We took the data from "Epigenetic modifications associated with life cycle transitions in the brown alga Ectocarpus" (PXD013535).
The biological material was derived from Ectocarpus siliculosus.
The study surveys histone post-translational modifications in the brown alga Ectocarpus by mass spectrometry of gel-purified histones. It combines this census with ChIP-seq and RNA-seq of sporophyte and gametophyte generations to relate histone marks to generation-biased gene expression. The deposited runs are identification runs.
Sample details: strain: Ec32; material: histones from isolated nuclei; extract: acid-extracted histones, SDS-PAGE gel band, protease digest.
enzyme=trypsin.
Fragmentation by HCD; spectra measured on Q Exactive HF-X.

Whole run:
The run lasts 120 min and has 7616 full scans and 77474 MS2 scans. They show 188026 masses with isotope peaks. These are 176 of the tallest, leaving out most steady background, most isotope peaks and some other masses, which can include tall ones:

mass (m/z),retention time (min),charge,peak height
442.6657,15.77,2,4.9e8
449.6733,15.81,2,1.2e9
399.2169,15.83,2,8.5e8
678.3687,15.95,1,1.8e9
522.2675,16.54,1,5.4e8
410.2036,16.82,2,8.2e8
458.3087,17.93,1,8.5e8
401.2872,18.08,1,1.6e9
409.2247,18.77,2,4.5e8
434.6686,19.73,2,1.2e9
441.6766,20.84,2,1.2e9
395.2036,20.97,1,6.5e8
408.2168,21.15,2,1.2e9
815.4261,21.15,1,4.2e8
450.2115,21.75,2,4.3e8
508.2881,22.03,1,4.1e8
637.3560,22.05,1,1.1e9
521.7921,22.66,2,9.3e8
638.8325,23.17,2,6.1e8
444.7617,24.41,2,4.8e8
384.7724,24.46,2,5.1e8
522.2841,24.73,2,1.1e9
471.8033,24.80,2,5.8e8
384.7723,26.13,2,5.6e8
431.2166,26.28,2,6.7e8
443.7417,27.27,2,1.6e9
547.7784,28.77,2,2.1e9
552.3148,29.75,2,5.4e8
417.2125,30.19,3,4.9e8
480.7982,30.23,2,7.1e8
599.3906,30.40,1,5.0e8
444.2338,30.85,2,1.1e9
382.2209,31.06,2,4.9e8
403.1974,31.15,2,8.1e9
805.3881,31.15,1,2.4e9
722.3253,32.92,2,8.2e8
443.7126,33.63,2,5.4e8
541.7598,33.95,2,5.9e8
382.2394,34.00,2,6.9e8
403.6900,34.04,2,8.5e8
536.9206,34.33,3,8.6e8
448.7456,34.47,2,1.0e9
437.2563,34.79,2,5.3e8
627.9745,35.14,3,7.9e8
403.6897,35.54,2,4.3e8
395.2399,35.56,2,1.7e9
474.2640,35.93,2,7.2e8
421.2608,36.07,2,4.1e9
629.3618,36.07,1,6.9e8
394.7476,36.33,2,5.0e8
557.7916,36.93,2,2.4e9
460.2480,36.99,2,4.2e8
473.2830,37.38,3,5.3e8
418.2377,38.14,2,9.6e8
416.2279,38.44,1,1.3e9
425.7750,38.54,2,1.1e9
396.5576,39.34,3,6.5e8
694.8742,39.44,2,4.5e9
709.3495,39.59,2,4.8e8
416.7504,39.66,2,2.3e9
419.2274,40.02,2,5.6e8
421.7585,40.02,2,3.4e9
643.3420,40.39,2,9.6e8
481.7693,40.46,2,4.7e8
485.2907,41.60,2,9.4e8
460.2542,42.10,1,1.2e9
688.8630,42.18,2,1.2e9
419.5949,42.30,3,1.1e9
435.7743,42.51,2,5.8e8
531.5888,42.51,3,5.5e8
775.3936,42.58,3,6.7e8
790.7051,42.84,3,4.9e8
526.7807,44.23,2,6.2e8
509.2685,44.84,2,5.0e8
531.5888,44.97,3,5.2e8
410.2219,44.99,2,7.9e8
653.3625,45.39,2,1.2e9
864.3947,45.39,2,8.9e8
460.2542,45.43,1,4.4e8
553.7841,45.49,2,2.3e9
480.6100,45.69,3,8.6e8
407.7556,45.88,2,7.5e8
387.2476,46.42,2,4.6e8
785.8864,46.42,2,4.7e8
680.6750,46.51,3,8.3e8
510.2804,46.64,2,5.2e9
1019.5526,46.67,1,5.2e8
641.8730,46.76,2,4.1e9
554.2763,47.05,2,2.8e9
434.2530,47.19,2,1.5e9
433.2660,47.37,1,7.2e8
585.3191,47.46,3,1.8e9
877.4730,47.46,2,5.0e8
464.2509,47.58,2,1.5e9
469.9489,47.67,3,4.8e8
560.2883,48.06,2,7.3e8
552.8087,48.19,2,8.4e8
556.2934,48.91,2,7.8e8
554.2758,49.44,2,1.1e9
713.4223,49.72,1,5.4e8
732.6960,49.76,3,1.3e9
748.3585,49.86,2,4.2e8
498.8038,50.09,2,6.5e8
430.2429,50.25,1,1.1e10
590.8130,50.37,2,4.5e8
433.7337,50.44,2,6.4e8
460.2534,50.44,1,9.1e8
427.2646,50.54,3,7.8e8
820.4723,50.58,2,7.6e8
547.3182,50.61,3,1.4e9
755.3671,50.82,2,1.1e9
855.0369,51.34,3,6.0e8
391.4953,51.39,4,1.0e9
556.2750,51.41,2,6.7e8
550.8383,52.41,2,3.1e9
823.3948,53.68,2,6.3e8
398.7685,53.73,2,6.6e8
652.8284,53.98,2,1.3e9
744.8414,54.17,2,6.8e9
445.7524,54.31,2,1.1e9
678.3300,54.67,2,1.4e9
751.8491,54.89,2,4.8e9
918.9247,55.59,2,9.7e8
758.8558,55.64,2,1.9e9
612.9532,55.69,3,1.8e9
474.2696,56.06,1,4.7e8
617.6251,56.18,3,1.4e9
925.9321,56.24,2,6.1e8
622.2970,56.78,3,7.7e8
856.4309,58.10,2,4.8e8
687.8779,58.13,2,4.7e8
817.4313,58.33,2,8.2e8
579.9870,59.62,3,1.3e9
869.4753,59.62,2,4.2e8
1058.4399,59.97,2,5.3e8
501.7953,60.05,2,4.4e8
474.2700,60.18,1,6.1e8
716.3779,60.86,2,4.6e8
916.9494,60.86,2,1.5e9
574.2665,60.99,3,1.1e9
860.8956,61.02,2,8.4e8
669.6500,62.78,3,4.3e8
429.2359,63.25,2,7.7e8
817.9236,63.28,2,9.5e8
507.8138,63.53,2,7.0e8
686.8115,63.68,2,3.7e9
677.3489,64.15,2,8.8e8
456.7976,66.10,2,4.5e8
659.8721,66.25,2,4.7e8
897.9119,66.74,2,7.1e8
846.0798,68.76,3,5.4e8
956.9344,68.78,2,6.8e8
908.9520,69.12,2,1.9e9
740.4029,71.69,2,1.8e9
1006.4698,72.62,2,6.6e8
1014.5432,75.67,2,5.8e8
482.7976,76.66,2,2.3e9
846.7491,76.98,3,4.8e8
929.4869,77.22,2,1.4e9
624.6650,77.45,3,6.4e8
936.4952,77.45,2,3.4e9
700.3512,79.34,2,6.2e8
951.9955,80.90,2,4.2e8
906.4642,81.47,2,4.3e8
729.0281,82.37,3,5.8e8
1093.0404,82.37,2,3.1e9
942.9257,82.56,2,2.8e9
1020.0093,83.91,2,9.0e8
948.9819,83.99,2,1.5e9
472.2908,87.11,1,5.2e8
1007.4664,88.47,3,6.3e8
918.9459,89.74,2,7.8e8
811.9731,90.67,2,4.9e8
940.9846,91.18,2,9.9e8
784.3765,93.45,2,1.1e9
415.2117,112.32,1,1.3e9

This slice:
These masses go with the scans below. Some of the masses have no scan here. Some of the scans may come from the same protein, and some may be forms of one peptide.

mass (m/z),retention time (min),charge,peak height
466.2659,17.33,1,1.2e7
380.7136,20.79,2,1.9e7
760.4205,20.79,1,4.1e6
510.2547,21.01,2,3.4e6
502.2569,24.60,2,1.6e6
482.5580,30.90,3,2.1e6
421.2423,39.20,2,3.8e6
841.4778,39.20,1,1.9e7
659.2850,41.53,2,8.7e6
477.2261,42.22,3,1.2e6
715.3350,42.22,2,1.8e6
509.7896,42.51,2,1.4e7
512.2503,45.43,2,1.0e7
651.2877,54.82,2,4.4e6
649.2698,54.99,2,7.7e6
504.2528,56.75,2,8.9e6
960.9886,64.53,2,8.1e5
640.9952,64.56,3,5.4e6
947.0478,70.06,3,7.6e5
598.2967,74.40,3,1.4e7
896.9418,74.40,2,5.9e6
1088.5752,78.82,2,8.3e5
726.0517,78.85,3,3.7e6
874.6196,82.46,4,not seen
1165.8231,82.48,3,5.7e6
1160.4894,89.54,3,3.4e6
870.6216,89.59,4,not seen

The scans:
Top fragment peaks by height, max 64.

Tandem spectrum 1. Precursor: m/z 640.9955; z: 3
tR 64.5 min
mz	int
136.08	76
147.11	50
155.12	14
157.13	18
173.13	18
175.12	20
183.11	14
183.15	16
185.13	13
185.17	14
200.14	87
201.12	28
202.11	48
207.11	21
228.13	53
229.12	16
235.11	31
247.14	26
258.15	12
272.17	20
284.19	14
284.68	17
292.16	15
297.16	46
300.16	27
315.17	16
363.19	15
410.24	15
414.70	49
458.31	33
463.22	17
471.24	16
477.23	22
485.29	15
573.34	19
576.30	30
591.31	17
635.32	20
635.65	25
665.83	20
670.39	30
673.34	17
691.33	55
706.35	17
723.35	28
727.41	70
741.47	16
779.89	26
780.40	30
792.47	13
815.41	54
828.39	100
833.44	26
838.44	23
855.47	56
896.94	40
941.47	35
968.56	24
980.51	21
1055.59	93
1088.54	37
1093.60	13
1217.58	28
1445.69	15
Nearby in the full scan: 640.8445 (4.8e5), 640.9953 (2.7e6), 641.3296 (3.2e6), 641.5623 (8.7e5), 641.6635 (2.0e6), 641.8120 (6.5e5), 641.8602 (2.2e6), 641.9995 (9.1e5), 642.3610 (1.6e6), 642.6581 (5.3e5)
Fragment ions: y7 at 828.39, imm Y at 136.08, y6 at 691.33, y14^2 at 815.41, y1 at 147.11, y7^2 at 414.70, y15^2 at 896.94, y9 at 1088.54, y8 at 941.47, int. YA at 235.11, b13^2+i at 780.40, y5 at 576.30, int. LD-CO at 201.12, y12^2 at 723.35, y10 at 1217.58, int. ALD at 300.16, b13^2 at 779.89, b7 at 833.44, prec-NH3^3+i at 635.65, y4 at 477.23, b8 at 980.51, int. YA-CO at 207.11, y11^2 at 665.83, prec-NH3^3 at 635.32, int. AL-CO at 157.13, int. YALD at 463.22, b5 at 591.31, b11^2 at 673.34, int. LD at 229.12, y8^2 at 471.24, y3 at 363.19, b2 at 292.16, y12 at 1445.69, int. AL at 185.13, y2-H2O at 258.15
Top hit: KYALDLEFLHDVNSEK (firm, 99%)
Source protein: CS domain-containing protein (Esi_0301_0005, D8LKN6)

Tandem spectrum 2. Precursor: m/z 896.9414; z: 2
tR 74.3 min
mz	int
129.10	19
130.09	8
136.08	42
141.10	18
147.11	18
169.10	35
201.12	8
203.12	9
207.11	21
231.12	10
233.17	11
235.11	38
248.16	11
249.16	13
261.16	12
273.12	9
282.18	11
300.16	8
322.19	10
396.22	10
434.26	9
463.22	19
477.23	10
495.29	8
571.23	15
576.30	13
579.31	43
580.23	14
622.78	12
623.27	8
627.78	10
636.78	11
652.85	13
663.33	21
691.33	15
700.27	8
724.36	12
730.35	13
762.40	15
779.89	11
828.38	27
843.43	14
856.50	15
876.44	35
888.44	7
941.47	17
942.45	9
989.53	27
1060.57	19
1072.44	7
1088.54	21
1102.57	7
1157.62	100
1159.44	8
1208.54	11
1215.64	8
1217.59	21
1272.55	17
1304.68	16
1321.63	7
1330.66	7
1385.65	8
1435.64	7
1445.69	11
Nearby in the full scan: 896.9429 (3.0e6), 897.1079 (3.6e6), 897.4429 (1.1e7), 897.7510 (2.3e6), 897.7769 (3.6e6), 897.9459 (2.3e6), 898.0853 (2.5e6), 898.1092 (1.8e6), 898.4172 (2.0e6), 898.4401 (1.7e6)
Against scan 1, the neutral mass is about 128.10 Da lighter. Recurring here: scan 1's y1, y4, y6, y7, y8, y9 and y12. Shifted by that mass: scan 1's b5 to 463.22 (b4 here).
Fragment ions: imm Y at 136.08, b2 at 235.11, y7 at 828.38, a2 at 207.11, y9 at 1088.54, b10 at 1217.59, y1-H2O at 129.10, b4 at 463.22, y1 at 147.11, y8 at 941.47, y6 at 691.33, b5 at 576.30, y12 at 1445.69, y13^2 at 779.89, y4 at 477.23, int. ALD at 300.16, y1-NH3 at 130.09, y11 at 1330.66
Top hit: YALDLEFLHDVNSEK (firm, 99%)
Source protein: CS domain-containing protein (Esi_0301_0005, D8LKN6)

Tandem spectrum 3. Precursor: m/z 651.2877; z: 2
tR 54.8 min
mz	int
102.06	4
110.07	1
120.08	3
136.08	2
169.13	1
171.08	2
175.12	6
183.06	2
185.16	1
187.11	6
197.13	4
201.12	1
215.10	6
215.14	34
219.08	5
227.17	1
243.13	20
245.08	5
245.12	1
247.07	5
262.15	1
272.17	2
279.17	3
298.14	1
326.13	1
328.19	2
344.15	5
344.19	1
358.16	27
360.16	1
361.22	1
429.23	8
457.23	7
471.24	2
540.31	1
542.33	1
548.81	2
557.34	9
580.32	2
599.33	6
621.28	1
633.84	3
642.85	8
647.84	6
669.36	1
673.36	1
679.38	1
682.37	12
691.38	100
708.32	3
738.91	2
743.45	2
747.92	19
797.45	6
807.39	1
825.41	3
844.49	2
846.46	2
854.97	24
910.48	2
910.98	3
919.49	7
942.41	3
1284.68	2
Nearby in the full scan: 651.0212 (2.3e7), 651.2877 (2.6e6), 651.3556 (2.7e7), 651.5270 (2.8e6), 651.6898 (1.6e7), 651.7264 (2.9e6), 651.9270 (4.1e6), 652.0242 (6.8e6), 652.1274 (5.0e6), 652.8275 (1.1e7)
Fragment ions: b2 at 247.07, a2 at 219.08, y9 at 942.41, y7 at 708.32, imm F at 120.08, y6 at 621.28, b3 at 360.16
Top hit: DMLSFSGTSNDK (good, 90%)
Source protein: CS domain-containing protein (Esi_0301_0005, D8LKN6)

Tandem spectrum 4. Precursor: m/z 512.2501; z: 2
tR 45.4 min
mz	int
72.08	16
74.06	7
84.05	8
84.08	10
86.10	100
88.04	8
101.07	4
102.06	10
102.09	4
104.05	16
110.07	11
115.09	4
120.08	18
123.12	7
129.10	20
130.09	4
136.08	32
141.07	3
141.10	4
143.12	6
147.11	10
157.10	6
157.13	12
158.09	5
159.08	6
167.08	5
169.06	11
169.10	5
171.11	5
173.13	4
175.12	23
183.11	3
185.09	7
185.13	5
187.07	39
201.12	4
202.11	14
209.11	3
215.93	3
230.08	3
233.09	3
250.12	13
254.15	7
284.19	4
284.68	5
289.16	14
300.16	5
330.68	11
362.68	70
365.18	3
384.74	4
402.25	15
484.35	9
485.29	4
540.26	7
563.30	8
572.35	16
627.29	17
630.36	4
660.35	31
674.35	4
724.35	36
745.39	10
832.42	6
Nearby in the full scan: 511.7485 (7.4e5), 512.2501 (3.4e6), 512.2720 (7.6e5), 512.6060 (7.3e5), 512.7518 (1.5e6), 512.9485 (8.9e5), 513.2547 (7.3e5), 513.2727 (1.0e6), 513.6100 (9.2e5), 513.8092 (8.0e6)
Fragment ions: imm L/I at 86.10, y6^2 at 362.68, b2 at 187.07, y6 at 724.35, y6-CH4SO at 660.35, y1 at 175.12, imm F at 120.08, y5 at 627.29, imm M at 104.05, b2-H2O at 169.06, y6-CH4SO^2 at 330.68, a1 at 102.06, imm E-H2O at 84.05, y5-CH4SO at 563.30, y4 at 540.26, int. PS at 185.09, int. GL-CO at 143.12, int. PS-CO at 157.10, a2 at 159.08, int. PS-H2O at 167.08, y1-NH3 at 158.09, int. GL at 171.11, b3 at 300.16
Top hit: EGLPSAM(ox)FR (firm, 99%)
Source protein: Translation initiation factor IF-1, chloroplastic (Esi_0094_0058, D7G916)

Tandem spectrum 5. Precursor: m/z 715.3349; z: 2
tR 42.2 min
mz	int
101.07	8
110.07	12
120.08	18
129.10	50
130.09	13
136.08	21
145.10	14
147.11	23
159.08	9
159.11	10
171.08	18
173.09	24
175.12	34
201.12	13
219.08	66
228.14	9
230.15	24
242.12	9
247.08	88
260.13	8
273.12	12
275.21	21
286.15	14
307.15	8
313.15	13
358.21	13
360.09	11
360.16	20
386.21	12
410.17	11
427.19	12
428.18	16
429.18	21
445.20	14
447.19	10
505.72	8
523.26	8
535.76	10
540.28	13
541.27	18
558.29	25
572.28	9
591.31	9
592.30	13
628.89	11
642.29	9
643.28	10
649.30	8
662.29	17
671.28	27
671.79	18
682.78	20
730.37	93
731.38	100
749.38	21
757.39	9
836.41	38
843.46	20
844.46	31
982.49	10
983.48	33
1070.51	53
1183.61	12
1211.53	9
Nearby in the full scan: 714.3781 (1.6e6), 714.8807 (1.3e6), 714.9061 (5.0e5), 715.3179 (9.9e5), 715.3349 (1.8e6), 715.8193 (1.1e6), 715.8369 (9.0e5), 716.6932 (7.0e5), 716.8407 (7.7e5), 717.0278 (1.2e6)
Compared with scan 3, this peptide measures about 128.09 Da heavier. Shared peaks include scan 3's b2 and b3. Shifted by that mass: that scan's y6 to 749.38 (y7 here), y7 to 836.41 (y8 here), y9 to 1070.51 (y10 here).
Fragment ions: y7-H2O at 731.38, b2 at 247.08, a2 at 219.08, y10 at 1070.51, y1-H2O at 129.10, y8 at 836.41, y9 at 983.48, y1 at 147.11, y2 at 275.21, y7 at 749.38, b4-H2O at 429.18, b3 at 360.16, imm F at 120.08, int. SNDK at 445.20, int. LS at 201.12, y11^2 at 592.30, y1-NH3 at 130.09, y11 at 1183.61, b4 at 447.19, y10^2 at 535.76, y5 at 591.31, int. GT at 159.08, b12^2 at 642.29, y12-NH3^2 at 649.30
Top hit: DMLSFSGTSNDKK (firm, 99%)
Source protein: CS domain-containing protein (Esi_0301_0005, D8LKN6)

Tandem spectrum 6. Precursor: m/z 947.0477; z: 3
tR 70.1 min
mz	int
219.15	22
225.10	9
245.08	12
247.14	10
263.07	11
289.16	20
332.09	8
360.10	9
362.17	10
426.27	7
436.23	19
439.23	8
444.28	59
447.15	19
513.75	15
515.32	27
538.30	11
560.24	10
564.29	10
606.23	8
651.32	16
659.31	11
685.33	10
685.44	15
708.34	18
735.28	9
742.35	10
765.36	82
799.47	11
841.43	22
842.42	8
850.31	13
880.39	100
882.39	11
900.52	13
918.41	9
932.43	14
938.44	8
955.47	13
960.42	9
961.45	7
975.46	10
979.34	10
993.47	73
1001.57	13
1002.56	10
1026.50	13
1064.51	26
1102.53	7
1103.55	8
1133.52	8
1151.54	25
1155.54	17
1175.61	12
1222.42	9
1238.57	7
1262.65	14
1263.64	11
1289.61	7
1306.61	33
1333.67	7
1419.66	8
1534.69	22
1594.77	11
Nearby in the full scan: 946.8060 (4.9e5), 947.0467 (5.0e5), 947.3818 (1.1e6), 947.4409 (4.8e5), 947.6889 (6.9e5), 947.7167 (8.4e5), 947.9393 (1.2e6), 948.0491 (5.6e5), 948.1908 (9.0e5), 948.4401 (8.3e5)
Fragment ions: y9 at 880.39, y8 at 765.36, y10 at 993.47, y11 at 1064.51, y12 at 1151.54, a2 at 219.15, y3 at 289.16, y4 at 436.23, y7 at 708.34, y6 at 651.32, b7 at 850.31, int. DE at 245.08, int. DM(ox) at 263.07, b2 at 247.14, y10-H2O at 975.46, y5 at 564.29, b3 at 362.17, b8 at 979.34, b11 at 1222.42, int. DED at 360.10, b6 at 735.28, y12-H2O at 1133.52
Top hit: FVDEDEDEGGEGFDM(ox)SALDGGSQFGGR (firm, 99%)
Source protein: CS domain-containing protein (Esi_0301_0005, D8LKN6)

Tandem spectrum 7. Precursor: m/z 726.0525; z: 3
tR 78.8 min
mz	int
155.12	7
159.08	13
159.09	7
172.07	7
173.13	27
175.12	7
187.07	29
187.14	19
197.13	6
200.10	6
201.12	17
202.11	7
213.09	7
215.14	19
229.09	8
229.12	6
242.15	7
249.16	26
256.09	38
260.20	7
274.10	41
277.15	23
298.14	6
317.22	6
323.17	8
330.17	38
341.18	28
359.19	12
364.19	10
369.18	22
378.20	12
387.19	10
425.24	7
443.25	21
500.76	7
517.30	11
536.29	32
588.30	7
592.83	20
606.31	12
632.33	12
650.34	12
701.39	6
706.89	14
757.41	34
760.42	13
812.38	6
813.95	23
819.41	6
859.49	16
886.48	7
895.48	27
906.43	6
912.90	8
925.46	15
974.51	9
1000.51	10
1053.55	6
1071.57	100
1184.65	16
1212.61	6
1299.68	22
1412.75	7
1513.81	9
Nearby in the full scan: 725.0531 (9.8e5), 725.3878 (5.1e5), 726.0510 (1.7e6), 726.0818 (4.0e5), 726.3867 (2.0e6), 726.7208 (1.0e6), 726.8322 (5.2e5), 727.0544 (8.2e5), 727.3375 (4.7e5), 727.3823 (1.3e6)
Fragment ions: y9 at 1071.57, b3 at 274.10, b3-H2O at 256.09, int. TLD at 330.17, y13^2 at 757.41, y9^2 at 536.29, b2 at 187.07, y15^2 at 895.48, int. SI-CO at 173.13, int. IY-CO at 249.16, int. IY at 277.15, y14^2 at 813.95, b4-H2O at 369.18, y11 at 1299.68, int. LTLD at 443.25, y10^2 at 592.83, int. LT-CO at 187.14, int. LT at 215.14, int. SI at 201.12, y10 at 1184.65, y7 at 859.49, y12^2 at 706.89, a2 at 159.08, y6 at 760.42, a4 at 359.19, y5 at 632.33, int. YLT at 378.20, y11^2 at 650.34, y4 at 517.30, b4 at 387.19, int. SIY at 364.19, y13 at 1513.81, y8 at 974.51, y15-H2O^2 at 886.48, y2 at 260.20, int. LPDV at 425.24, int. PD at 213.09, int. QL at 242.15, y12 at 1412.75, int. LT-H2O at 197.13, int. LD at 229.12, y9-H2O at 1053.55
Top hit: ADSIYLTLDLPDVKDEQLK (firm, 99%)
Source protein: CS domain-containing protein (Esi_0301_0005, D8LKN6)

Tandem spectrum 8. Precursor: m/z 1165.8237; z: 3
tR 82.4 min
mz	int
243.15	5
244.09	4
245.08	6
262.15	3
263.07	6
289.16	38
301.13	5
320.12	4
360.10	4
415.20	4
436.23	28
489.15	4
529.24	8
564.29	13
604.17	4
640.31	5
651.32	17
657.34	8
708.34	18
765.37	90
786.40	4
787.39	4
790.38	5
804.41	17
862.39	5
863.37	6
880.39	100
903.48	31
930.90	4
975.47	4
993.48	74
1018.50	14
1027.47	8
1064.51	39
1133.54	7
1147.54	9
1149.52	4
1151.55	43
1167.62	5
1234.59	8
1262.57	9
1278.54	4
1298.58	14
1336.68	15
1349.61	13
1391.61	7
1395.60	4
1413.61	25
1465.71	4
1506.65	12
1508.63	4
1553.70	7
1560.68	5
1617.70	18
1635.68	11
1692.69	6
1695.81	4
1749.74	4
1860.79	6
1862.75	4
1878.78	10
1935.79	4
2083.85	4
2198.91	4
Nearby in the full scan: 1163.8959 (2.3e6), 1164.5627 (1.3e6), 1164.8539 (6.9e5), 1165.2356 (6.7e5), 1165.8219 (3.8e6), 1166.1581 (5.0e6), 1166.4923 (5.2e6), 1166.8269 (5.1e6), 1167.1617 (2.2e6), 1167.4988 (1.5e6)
Compared with scan 6, this peptide measures about 656.33 Da heavier. The peaks in common include scan 6's y5, y6, y7, y8, y9, y10, y11 and y12. Shifted by that mass: that scan's b2 to 903.48 (b7 here), b3 to 1018.50 (b8 here), b6 to 1391.61 (b11 here), b7 to 1506.65 (b12 here), b8 to 1635.68 (b13 here).
Fragment ions: y9 at 880.39, y8 at 765.37, y10 at 993.48, y12 at 1151.55, y11 at 1064.51, y3 at 289.16, b7 at 903.48, y4 at 436.23, y14 at 1413.61, y7 at 708.34, y16 at 1617.70, y6 at 651.32, b6 at 804.41, b8 at 1018.50, y13 at 1298.58, y14-CH4SO at 1349.61, y5 at 564.29, b12 at 1506.65, b13 at 1635.68, b16 at 1878.78, b10 at 1262.57, b9 at 1147.54, b4 at 529.24, b5 at 657.34, y13-CH4SO at 1234.59, y16-CH4SO at 1553.70, y12-H2O at 1133.54, b11 at 1391.61, y19 at 1860.79, int. DE at 245.08, int. DM(ox) at 263.07, b14 at 1692.69, y9-NH3 at 863.37, y15 at 1560.68, int. WN at 301.13, y9-H2O at 862.39, int. NK at 243.15, b5-NH3 at 640.31, y10-H2O at 975.47, int. EGG at 244.09, b15 at 1749.74, int. DED at 360.10, b3 at 415.20, int. GFD at 320.12, y14-H2O at 1395.60, int. DEDE at 489.15, y19^2 at 930.90, b17 at 1935.79
Top hit: IDWNKFVDEDEDEGGEGFDM(ox)SALDGGSQFGGR (firm, 99%)
Source protein: CS domain-containing protein (Esi_0301_0005, D8LKN6)

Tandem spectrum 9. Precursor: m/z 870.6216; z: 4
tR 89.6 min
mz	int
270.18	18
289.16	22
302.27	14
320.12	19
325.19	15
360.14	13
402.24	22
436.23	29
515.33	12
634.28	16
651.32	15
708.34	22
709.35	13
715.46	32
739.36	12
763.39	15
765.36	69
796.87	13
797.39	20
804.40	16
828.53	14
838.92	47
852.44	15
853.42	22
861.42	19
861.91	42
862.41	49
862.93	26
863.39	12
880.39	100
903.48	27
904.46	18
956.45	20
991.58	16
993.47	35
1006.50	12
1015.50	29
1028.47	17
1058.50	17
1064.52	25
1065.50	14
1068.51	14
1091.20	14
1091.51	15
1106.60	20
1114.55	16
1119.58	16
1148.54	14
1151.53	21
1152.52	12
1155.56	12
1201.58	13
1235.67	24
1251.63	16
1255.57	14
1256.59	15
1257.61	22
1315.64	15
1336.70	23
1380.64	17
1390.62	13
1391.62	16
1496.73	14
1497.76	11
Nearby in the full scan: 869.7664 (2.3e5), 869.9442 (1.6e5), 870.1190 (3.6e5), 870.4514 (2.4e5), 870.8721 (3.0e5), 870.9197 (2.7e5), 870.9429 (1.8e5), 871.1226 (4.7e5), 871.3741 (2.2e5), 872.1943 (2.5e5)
Relative to scan 8, this peptide measures about 15.99 Da lighter. Recurring here: scan 8's y4, y6, y7, y8, y9, y10, y11 and y12.
Fragment ions: y9 at 880.39, y8 at 765.36, y10 at 993.47, y4 at 436.23, b7 at 903.48, y11 at 1064.52, y3 at 289.16, y7 at 708.34, y12 at 1151.53, int. GFD at 320.12, b11 at 1391.62, b6 at 804.40, y6 at 651.32
Top hit: IDWNKFVDEDEDEGGEGFDMSALDGGSQFGGR (good, 90%)
Source protein: CS domain-containing protein (Esi_0301_0005, D8LKN6)
Apparently also in the isolation window: M(ox)PC(cam)TEDYLSLILNR, charge 2, m/z 870.92; its peaks: y3 at 402.24, y4 at 515.33, y7 at 828.53, y11 at 1336.70, y12 at 1496.73

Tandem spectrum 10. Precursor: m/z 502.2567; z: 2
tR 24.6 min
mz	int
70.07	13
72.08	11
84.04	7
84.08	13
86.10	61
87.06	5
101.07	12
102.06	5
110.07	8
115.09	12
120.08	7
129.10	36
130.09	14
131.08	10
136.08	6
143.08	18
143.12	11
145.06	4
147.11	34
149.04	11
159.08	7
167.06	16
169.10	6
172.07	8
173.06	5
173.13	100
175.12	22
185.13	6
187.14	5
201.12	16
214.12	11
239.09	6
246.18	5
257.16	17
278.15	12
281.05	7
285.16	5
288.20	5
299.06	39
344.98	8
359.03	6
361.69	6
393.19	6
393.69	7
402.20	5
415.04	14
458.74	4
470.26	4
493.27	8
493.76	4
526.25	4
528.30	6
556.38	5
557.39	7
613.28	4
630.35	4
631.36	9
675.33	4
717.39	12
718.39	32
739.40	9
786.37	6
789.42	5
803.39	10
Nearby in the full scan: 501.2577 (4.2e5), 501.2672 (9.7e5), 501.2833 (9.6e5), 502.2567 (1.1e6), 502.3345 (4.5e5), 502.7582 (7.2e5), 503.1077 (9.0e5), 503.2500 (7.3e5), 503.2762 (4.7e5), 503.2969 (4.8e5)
Fragment ions: a2 at 173.13, imm L/I at 86.10, y1-H2O at 129.10, y1 at 147.11, b2 at 201.12, y1-NH3 at 130.09, imm K-NH3 at 84.08, imm Q at 101.07, y2 at 278.15, y6 at 803.39, y6-CH4SO at 739.40, imm H at 110.07, y6-NH3^2 at 393.69, imm Q-NH3 at 84.04, y4 at 528.30, y6-NH3 at 786.37, y6^2 at 402.20, prec-CH4SO^2 at 470.26, y7^2 at 458.74, int. IQM(ox)H at 526.25, y5 at 675.33, b5 at 613.28
Top hit: SIQM(ox)HIMK (firm, 99%)
Source protein: CS domain-containing protein (Esi_0301_0005, D8LKN6)

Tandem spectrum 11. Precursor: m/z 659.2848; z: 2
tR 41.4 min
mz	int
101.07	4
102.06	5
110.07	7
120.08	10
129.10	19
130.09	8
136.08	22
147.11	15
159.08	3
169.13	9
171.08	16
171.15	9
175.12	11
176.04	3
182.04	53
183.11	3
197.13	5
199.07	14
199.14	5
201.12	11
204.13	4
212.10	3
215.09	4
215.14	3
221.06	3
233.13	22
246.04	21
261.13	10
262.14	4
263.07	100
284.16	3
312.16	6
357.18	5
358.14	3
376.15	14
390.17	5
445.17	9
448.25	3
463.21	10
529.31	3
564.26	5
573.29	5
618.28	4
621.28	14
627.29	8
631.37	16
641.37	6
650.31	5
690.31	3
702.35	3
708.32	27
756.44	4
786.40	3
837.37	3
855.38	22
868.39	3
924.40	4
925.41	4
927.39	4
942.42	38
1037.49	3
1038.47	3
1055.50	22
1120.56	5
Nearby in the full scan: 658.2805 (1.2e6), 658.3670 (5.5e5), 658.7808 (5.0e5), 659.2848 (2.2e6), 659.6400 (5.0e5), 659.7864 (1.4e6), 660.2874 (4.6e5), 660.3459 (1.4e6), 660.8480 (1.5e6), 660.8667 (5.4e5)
Relative to scan 3, this peptide measures about 15.99 Da heavier. Recurring here: that scan's y6, y7 and y9. Shifted by that mass: that scan's b2 to 263.07.
Fragment ions: b2 at 263.07, y9 at 942.42, y7 at 708.32, y8 at 855.38, int. M(ox)L-CO at 233.13, y10 at 1055.50, y1-H2O at 129.10, y1 at 147.11, y6 at 621.28, b2-CH4SO at 199.07, int. LS at 201.12, y4 at 463.21, int. M(ox)L at 261.13, imm F at 120.08, b4-H2O at 445.17, y1-NH3 at 130.09, b3-CH4SO at 312.16, y5 at 564.26, y2 at 262.14, y9-H2O+i at 925.41, y9-H2O at 924.40, int. LS-H2O at 183.11, y7-H2O at 690.31, y10-H2O at 1037.49, y8-H2O at 837.37, int. GT at 159.08, b3-H2O at 358.14, y10-NH3 at 1038.47
Top hit: DM(ox)LSFSGTSNDK (firm, 99%)
Source protein: CS domain-containing protein (Esi_0301_0005, D8LKN6)

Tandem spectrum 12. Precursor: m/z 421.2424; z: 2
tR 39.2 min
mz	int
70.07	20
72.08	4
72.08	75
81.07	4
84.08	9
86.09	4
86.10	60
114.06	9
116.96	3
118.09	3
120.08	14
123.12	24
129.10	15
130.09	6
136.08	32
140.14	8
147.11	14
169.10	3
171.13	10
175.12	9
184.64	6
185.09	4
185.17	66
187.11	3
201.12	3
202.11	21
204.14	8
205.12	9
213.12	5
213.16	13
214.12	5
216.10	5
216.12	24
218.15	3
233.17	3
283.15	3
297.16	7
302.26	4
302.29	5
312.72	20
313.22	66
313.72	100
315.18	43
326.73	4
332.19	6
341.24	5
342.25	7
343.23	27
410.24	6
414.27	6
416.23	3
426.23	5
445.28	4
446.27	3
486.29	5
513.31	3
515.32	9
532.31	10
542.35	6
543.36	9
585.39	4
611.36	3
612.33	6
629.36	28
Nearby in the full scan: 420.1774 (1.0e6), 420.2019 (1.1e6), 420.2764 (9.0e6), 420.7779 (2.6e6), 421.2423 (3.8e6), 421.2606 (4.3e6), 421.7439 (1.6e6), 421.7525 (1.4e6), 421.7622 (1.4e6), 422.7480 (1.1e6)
Fragment ions: imm V at 72.08, y6^2 at 315.18, y6 at 629.36, y3 at 343.23, imm P at 70.07, y1-H2O at 129.10, y1 at 147.11, y5 at 515.32, imm K-NH3 at 84.08, b1 at 114.06, y6-NH3 at 612.33, y4 at 414.27, y1-NH3 at 130.09, b2 at 213.12
Top hit: (ac)-AVNTAPVK (firm, 99%)
Source protein: CS domain-containing protein (Esi_0301_0005, D8LKN6)

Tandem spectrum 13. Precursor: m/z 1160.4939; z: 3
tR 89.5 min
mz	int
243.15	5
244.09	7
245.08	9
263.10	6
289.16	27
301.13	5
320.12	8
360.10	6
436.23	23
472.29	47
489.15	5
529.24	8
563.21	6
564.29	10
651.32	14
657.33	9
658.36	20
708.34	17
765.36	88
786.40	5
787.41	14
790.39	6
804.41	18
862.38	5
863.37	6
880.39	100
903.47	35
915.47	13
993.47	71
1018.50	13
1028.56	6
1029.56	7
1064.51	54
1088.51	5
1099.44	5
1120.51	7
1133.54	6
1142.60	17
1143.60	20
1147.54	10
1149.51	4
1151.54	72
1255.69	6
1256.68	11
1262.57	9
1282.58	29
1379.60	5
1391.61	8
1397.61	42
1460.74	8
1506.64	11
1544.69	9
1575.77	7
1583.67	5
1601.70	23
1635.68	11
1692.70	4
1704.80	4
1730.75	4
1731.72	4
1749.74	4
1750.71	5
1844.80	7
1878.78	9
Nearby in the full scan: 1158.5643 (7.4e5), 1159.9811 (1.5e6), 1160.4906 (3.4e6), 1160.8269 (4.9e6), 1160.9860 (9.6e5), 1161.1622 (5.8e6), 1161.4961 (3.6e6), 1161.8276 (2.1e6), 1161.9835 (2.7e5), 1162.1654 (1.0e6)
The same neutral mass as scan 9, at another charge and at about the same time. Recurring here: that scan's y4, y6, y7, y8, y9, y10, y11 and y12.
Fragment ions: y9 at 880.39, y8 at 765.36, y12 at 1151.54, y10 at 993.47, y11 at 1064.51, y14 at 1397.61, b7 at 903.47, y13 at 1282.58, y3 at 289.16, y16 at 1601.70, y4 at 436.23, b6 at 804.41, y7 at 708.34, y6 at 651.32, b8 at 1018.50, b12 at 1506.64, b13 at 1635.68, b9 at 1147.54, y5 at 564.29, int. DE at 245.08, b10 at 1262.57, y15 at 1544.69, b5 at 657.33, b4 at 529.24, int. GFD at 320.12, b11 at 1391.61, y19 at 1844.80, int. EGG at 244.09, int. DED at 360.10, y9-NH3 at 863.37, y12-H2O at 1133.54, int. FD at 263.10, int. DEDE at 489.15, int. NK at 243.15, y9-H2O at 862.38, b19^2 at 1099.44, b6-H2O at 786.40, y14-H2O at 1379.60, b14 at 1692.70, b15-H2O at 1731.72, y17 at 1730.75
Top hit: IDWNKFVDEDEDEGGEGFDMSALDGGSQFGGR (firm, 99%)
Source protein: CS domain-containing protein (Esi_0301_0005, D8LKN6)

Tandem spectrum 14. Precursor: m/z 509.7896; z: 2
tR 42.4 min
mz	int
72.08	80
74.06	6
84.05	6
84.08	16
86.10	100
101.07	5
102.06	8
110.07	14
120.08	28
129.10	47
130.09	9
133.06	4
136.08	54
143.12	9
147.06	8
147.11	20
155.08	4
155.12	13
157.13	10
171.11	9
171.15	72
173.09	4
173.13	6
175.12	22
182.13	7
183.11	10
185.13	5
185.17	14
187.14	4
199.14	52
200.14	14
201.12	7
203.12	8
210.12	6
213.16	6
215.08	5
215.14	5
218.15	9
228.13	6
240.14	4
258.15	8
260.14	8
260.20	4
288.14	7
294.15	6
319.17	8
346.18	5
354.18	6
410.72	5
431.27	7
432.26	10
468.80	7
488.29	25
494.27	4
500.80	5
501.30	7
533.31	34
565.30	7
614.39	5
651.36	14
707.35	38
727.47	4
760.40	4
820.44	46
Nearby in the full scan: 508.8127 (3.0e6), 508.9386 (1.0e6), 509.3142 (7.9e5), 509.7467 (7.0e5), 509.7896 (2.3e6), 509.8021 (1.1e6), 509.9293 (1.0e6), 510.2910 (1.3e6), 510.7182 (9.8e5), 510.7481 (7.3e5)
Fragment ions: imm L/I at 86.10, imm V at 72.08, a2 at 171.15, b2 at 199.14, y7 at 820.44, y6 at 707.35, y5 at 533.31, y1 at 175.12, int. VL-CO at 185.17, y4 at 432.26, int. IS-H2O at 183.11, y3 at 319.17, int. LC(pam)-CO at 260.14, y5-H2O^2 at 258.15, int. LC(pam) at 288.14, int. IS at 201.12, imm T at 74.06, int. VL at 213.16, y6^2 at 354.18, int. IS-CO at 173.13, int. TI at 215.14, y7^2 at 410.72, int. TI-CO at 187.14
Top hit: VVLC(pam)TISGR (good, 90%)
Source protein: Translation initiation factor IF-1, chloroplastic (Esi_0094_0058, D7G916)

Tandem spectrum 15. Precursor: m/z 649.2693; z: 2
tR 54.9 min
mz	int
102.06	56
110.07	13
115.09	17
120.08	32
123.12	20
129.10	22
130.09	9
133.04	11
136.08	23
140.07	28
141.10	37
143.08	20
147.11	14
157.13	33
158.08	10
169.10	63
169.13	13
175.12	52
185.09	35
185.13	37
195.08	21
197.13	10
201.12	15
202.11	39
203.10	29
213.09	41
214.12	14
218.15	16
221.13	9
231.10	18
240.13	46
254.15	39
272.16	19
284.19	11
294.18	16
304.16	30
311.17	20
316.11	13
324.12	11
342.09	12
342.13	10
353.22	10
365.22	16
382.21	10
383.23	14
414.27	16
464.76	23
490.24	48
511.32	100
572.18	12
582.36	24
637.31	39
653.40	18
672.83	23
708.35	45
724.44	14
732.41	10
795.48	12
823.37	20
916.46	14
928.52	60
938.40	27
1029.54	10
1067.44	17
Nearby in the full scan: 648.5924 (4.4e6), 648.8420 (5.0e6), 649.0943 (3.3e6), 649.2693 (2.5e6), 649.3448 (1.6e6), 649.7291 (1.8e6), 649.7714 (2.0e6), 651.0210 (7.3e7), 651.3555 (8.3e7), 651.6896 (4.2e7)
Fragment ions: a1 at 102.06, y1 at 175.12, y3 at 490.24, y5 at 708.35, b2-H2O at 213.09, y4 at 637.31, imm F at 120.08, y2 at 304.16, a2 at 203.10, y7 at 938.40, y6 at 823.37, b2 at 231.10, y8 at 1067.44, b5-H2O at 572.18, b3-H2O at 342.13
Top hit: ETEDDAFWER (firm, 99%)
Source protein: CS domain-containing protein (Esi_0301_0005, D8LKN6)
Apparently also in the isolation window: IAIM(ox)RGEEIEEGAAAAPAAAAAPPVAK, charge 4, m/z 648.59; its peaks: y1 at 147.11, b2 at 185.13, y2 at 218.15, y4 at 414.27, y5 at 511.32, y6 at 582.36, y7 at 653.40, y8 at 724.44, y9 at 795.48, b8 at 916.46, b9 at 1029.54

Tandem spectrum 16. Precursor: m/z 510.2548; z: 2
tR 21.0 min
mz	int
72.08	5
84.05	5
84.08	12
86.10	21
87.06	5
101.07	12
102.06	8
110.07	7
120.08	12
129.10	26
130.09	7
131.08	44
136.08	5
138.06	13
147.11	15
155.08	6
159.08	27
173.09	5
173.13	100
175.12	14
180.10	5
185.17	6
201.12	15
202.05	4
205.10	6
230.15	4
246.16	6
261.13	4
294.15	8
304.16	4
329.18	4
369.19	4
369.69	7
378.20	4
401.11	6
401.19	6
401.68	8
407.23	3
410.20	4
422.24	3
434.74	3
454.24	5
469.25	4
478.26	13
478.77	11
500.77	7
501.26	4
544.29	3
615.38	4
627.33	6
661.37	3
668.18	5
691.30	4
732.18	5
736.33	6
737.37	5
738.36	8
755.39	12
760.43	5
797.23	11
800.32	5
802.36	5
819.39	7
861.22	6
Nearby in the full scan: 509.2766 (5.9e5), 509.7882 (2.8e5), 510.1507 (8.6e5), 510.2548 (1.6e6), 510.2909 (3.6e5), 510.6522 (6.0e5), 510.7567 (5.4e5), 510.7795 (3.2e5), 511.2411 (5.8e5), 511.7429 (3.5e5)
Relative to scan 10, this peptide measures about 16.00 Da heavier. The peaks in common include scan 10's b2 and y1. Shifted by that mass, divided by the ion's charge: that scan's y2 to 294.15, y4 to 544.29, y6 to 819.39, y6^2 to 410.20.
Fragment ions: a2 at 173.13, y1-H2O at 129.10, imm L/I at 86.10, y1 at 147.11, b2 at 201.12, prec-CH4SO^2 at 478.26, imm K-NH3 at 84.08, imm Q at 101.07, y6-CH4SO at 755.39, y6-NH3^2 at 401.68, y2 at 294.15, y1-NH3 at 130.09, y6 at 819.39, imm H at 110.07, y5-CH4SO at 627.33, y6-NH3 at 802.36, imm Q-NH3 at 84.05, b3 at 329.18, y2-CH4SO at 230.15, y6-CH4SO^2 at 378.20, y6^2 at 410.20, y4 at 544.29, y3 at 407.23
Top hit: SIQM(ox)HIM(ox)K (firm, 99%)
Source protein: CS domain-containing protein (Esi_0301_0005, D8LKN6)

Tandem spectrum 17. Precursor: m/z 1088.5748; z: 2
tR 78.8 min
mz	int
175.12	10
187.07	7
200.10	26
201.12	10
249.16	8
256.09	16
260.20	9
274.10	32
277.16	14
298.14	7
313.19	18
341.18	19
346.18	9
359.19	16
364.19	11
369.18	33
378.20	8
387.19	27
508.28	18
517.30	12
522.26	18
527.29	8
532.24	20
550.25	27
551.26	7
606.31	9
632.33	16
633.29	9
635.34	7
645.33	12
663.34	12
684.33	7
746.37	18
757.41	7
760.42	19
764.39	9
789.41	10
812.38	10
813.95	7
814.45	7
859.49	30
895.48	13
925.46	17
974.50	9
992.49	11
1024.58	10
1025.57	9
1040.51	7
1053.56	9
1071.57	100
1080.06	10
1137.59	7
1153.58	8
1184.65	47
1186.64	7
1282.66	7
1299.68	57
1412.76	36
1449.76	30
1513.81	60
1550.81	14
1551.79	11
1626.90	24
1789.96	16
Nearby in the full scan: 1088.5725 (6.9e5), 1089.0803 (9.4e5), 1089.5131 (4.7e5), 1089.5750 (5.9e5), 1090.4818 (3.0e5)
Same neutral mass as scan 7, at another charge and at about the same time. Recurring here: scan 7's y9, y10, y11, y12, y13, y13^2, y14^2 and y15^2.
Fragment ions: y9 at 1071.57, y13 at 1513.81, y11 at 1299.68, y10 at 1184.65, y12 at 1412.76, b4-H2O at 369.18, b3 at 274.10, y7 at 859.49, b5 at 550.25, b4 at 387.19, y14 at 1626.90, b5-H2O at 532.24, y6 at 760.42, b7-H2O at 746.37, a5 at 522.26, b3-H2O at 256.09, y5 at 632.33, a4 at 359.19, y15 at 1789.96, int. IY at 277.16, y15^2 at 895.48, b6-H2O at 645.33, y4 at 517.30, b6 at 663.34, b9 at 992.49, int. SIY at 364.19, int. SI at 201.12, prec-NH3^2 at 1080.06, y2 at 260.20, y8 at 974.50, int. SIY-H2O at 346.18, y9-H2O at 1053.56, b7 at 764.39, int. IY-CO at 249.16, y9-H2O^2 at 527.29, int. YLT at 378.20, b2 at 187.07, y11-NH3 at 1282.66, a6 at 635.34, y14^2 at 813.95, y13^2 at 757.41
Top hit: ADSIYLTLDLPDVKDEQLK (firm, 99%)
Source protein: CS domain-containing protein (Esi_0301_0005, D8LKN6)

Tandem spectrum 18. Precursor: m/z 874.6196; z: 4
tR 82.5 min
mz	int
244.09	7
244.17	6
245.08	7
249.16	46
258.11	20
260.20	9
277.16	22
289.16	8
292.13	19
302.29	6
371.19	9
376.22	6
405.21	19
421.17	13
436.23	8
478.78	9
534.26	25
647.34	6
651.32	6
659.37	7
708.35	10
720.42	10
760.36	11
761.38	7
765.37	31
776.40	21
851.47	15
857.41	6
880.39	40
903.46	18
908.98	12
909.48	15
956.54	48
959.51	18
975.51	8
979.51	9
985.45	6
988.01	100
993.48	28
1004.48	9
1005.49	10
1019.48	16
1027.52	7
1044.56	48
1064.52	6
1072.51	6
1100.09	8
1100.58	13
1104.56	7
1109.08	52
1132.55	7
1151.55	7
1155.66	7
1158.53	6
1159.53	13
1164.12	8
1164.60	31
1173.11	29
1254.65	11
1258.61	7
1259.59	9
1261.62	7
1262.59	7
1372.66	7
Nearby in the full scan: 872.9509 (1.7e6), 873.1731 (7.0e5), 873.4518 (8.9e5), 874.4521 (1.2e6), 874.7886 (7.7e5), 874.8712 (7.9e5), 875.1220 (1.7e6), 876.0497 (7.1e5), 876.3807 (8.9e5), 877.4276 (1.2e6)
The same neutral mass as scan 8, at another charge and at about the same time. Recurring here: scan 8's y4, y6, y7, y8, y9, y10, y11 and y12.
Fragment ions: y9 at 880.39, y8 at 765.37, y10 at 993.48, b7 at 903.46, y7 at 708.35, y4 at 436.23, y3 at 289.16, y12 at 1151.55, y11 at 1064.52, y6 at 651.32
Top hit: IDWNKFVDEDEDEGGEGFDM(ox)SALDGGSQFGGR (good, 90%)
Source protein: CS domain-containing protein (Esi_0301_0005, D8LKN6)
Apparently also in the isolation window: IYQELGTDFDDRVLPSLGNEVLK, charge 3, m/z 874.45; its peaks: y2 at 260.20, b2 at 277.16, b3 at 405.21, b4 at 534.26, y6 at 659.37, y9 at 956.54

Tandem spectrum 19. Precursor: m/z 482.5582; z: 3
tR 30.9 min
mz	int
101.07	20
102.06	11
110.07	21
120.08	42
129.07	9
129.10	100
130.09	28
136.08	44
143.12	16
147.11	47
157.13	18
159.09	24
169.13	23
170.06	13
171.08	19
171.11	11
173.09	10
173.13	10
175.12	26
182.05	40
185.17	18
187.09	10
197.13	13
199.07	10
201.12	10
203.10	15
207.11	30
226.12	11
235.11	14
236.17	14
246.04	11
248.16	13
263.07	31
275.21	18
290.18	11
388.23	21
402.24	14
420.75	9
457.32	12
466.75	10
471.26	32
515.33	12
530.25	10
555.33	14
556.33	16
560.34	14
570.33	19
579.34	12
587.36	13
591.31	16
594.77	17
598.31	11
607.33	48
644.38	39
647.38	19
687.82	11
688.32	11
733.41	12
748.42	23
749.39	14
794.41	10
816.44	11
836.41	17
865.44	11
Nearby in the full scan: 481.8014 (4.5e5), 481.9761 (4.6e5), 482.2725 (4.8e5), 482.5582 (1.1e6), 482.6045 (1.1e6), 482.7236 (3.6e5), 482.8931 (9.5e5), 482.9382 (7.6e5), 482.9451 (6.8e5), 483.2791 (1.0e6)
Compared with scan 5, the neutral mass is about 16.00 Da heavier. The peaks in common include scan 5's y1, y2, y5, y7 and y8. Shifted by that mass: that scan's b2 to 263.07.
Fragment ions: y1-H2O at 129.10, y1 at 147.11, imm F at 120.08, b2 at 263.07, y1-NH3 at 130.09, y2 at 275.21, y8 at 836.41, y5 at 591.31, y7 at 749.39, b2-CH4SO at 199.07
Top hit: DM(ox)LSFSGTSNDKK (firm, 99%)
Source protein: CS domain-containing protein (Esi_0301_0005, D8LKN6)

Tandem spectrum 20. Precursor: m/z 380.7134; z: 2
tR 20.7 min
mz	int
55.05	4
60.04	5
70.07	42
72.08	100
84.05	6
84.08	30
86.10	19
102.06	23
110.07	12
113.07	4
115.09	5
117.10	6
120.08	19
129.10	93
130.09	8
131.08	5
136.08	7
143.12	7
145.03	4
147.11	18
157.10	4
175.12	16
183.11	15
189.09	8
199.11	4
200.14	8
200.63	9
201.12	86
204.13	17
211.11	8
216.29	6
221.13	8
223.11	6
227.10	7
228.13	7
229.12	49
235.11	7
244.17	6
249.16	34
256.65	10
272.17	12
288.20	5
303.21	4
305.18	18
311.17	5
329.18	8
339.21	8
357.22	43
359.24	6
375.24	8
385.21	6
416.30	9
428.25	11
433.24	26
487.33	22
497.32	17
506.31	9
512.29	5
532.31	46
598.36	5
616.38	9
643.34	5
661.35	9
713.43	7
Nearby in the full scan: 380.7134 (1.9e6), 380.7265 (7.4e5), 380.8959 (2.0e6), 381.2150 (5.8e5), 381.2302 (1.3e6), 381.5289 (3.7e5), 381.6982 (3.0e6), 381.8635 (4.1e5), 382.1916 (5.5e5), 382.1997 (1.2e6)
Fragment ions: imm V at 72.08, y1-H2O at 129.10, a2 at 201.12, b2 at 229.12, y6 at 532.31, imm K-NH3 at 84.08, y5 at 433.24, imm E at 102.06, y3 at 305.18, y1 at 147.11, y2 at 204.13, y7 at 661.35, y1-NH3 at 130.09, b2-H2O at 211.11, int. VGA at 228.13, b4 at 385.21, imm E-H2O at 84.05, y7-H2O at 643.34
Top hit: VEVGATGK (firm, 99%)
Source protein: Translation initiation factor IF-1, chloroplastic (Esi_0094_0058, D7G916)
Apparently also in the isolation window: AKEVPEAIRK, charge 3, m/z 380.90; its peaks: b2 at 200.14, y2 at 303.21, b3 at 329.18, y3 at 416.30, b4 at 428.25, y4 at 487.33, y5 at 616.38, y6 at 713.43

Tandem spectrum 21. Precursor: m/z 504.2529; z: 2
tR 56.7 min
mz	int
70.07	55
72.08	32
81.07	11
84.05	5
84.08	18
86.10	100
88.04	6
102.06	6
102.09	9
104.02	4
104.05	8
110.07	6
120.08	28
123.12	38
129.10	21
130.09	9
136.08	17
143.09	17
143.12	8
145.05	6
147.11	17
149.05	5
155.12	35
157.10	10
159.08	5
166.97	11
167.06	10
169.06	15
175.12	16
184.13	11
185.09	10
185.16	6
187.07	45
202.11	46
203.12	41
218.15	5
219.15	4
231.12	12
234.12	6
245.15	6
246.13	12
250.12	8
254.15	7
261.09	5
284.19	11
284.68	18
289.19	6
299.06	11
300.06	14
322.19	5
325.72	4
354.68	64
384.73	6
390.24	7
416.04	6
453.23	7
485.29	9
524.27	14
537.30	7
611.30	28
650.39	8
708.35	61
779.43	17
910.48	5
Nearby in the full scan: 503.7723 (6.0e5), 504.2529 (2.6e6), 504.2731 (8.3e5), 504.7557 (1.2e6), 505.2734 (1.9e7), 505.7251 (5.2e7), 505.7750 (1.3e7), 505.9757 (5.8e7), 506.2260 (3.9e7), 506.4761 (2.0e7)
Compared with scan 4, this peptide measures about 15.99 Da lighter. Shared peaks include scan 4's b2 and y1. Shifted by that mass, divided by the ion's charge: scan 4's y4 to 524.27, y5 to 611.30, y6 to 708.35, y6^2 to 354.68.
Fragment ions: imm L/I at 86.10, y6^2 at 354.68, y6 at 708.35, imm P at 70.07, b2 at 187.07, imm F at 120.08, y5 at 611.30, y1 at 175.12, b2-H2O at 169.06, y4 at 524.27, int. PS at 185.09, int. PS-CO at 157.10, imm M at 104.05, y3 at 453.23, a1 at 102.06, imm E-H2O at 84.05, a2 at 159.08, y2 at 322.19
Top hit: EGLPSAMFR (firm, 99%)
Source protein: Translation initiation factor IF-1, chloroplastic (Esi_0094_0058, D7G916)

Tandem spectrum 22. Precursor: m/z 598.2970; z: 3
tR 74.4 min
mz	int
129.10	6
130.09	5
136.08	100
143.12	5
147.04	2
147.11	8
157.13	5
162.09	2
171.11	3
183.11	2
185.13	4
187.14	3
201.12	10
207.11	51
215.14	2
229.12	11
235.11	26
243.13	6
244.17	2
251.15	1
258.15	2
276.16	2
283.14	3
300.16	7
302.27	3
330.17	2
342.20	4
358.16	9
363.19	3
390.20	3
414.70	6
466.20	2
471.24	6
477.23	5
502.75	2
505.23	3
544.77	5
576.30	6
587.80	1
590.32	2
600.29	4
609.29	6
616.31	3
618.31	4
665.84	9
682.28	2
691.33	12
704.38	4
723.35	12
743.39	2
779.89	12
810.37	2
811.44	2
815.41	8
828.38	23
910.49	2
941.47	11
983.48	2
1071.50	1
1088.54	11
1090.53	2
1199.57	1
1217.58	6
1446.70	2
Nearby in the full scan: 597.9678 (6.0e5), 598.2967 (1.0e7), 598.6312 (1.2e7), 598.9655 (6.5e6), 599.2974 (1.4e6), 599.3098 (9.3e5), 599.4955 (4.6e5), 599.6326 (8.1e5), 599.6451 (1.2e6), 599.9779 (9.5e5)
The same neutral mass as scan 2, at another charge and at about the same time. Shared peaks include scan 2's b10, y1, y4, y6, y7, y8, y9 and y13^2.
Fragment ions: imm Y at 136.08, a2 at 207.11, b2 at 235.11, y7 at 828.38, y12^2 at 723.35, y13^2 at 779.89, y6 at 691.33, y9 at 1088.54, int. LD at 229.12, y8 at 941.47, int. LD-CO at 201.12, y11^2 at 665.84, int. DLE at 358.16, y14^2 at 815.41, y1 at 147.11, int. ALD at 300.16, b5 at 576.30, y7^2 at 414.70, y8^2 at 471.24, int. LE at 243.13, b10 at 1217.58, y1-H2O at 129.10, b10^2 at 609.29, y1-NH3 at 130.09, y4 at 477.23, y9^2 at 544.77, int. AL-CO at 157.13, b10-H2O^2 at 600.29, int. LDL at 342.20, int. AL at 185.13, int. DLEF at 505.23, y3 at 363.19, int. LEF at 390.20, y2-H2O at 258.15, int. LE-CO at 215.14, y2 at 276.16, y7-H2O at 810.37, int. HDVN at 466.20, b10-H2O at 1199.57, int. LH at 251.15
Top hit: YALDLEFLHDVNSEK (firm, 99%)
Source protein: CS domain-containing protein (Esi_0301_0005, D8LKN6)

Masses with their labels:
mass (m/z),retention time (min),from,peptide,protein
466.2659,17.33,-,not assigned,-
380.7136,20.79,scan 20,VEVGATGK,"Translation initiation factor IF-1, chloroplastic (D7G916)"
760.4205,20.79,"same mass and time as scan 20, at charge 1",VEVGATGK,"Translation initiation factor IF-1, chloroplastic (D7G916)"
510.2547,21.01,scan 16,SIQM(ox)HIM(ox)K,CS domain-containing protein (D8LKN6)
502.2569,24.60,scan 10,SIQM(ox)HIMK,CS domain-containing protein (D8LKN6)
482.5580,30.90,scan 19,DM(ox)LSFSGTSNDKK,CS domain-containing protein (D8LKN6)
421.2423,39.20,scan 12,(ac)-AVNTAPVK,CS domain-containing protein (D8LKN6)
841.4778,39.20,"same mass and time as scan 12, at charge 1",(ac)-AVNTAPVK,CS domain-containing protein (D8LKN6)
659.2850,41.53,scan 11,DM(ox)LSFSGTSNDK,CS domain-containing protein (D8LKN6)
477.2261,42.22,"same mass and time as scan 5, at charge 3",DMLSFSGTSNDKK,CS domain-containing protein (D8LKN6)
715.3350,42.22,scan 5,DMLSFSGTSNDKK,CS domain-containing protein (D8LKN6)
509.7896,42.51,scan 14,VVLC(pam)TISGR,"Translation initiation factor IF-1, chloroplastic (D7G916)"
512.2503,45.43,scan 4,EGLPSAM(ox)FR,"Translation initiation factor IF-1, chloroplastic (D7G916)"
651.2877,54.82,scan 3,DMLSFSGTSNDK,CS domain-containing protein (D8LKN6)
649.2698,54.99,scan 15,ETEDDAFWER,CS domain-containing protein (D8LKN6)
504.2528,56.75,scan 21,EGLPSAMFR,"Translation initiation factor IF-1, chloroplastic (D7G916)"
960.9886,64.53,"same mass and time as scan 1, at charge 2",KYALDLEFLHDVNSEK,CS domain-containing protein (D8LKN6)
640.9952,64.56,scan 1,KYALDLEFLHDVNSEK,CS domain-containing protein (D8LKN6)
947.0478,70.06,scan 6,FVDEDEDEGGEGFDM(ox)SALDGGSQFGGR,CS domain-containing protein (D8LKN6)
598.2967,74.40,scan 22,YALDLEFLHDVNSEK,CS domain-containing protein (D8LKN6)
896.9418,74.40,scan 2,YALDLEFLHDVNSEK,CS domain-containing protein (D8LKN6)
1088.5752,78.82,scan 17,ADSIYLTLDLPDVKDEQLK,CS domain-containing protein (D8LKN6)
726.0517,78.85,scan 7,ADSIYLTLDLPDVKDEQLK,CS domain-containing protein (D8LKN6)
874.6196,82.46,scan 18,IDWNKFVDEDEDEGGEGFDM(ox)SALDGGSQFGGR,CS domain-containing protein (D8LKN6)
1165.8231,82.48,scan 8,IDWNKFVDEDEDEGGEGFDM(ox)SALDGGSQFGGR,CS domain-containing protein (D8LKN6)
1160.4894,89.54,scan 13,IDWNKFVDEDEDEGGEGFDMSALDGGSQFGGR,CS domain-containing protein (D8LKN6)
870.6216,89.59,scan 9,IDWNKFVDEDEDEGGEGFDMSALDGGSQFGGR,CS domain-containing protein (D8LKN6)

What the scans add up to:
- Scans 1, 2, 3, 5, 6, 7, 8, 9, 10, 11, 12, 13, 15, 16, 17, 18, 19 and 22: 10 peptides of CS domain-containing protein (Esi_0301_0005, D8LKN6). These scans cover residues 2-9, 14-32, 36-63, 72-89 and 103-134 of its 237 residues.
- Scans 4, 14, 20 and 21: 3 peptides of Translation initiation factor IF-1, chloroplastic (Esi_0094_0058, D7G916). These scans cover residues 72-97 of its 131 residues.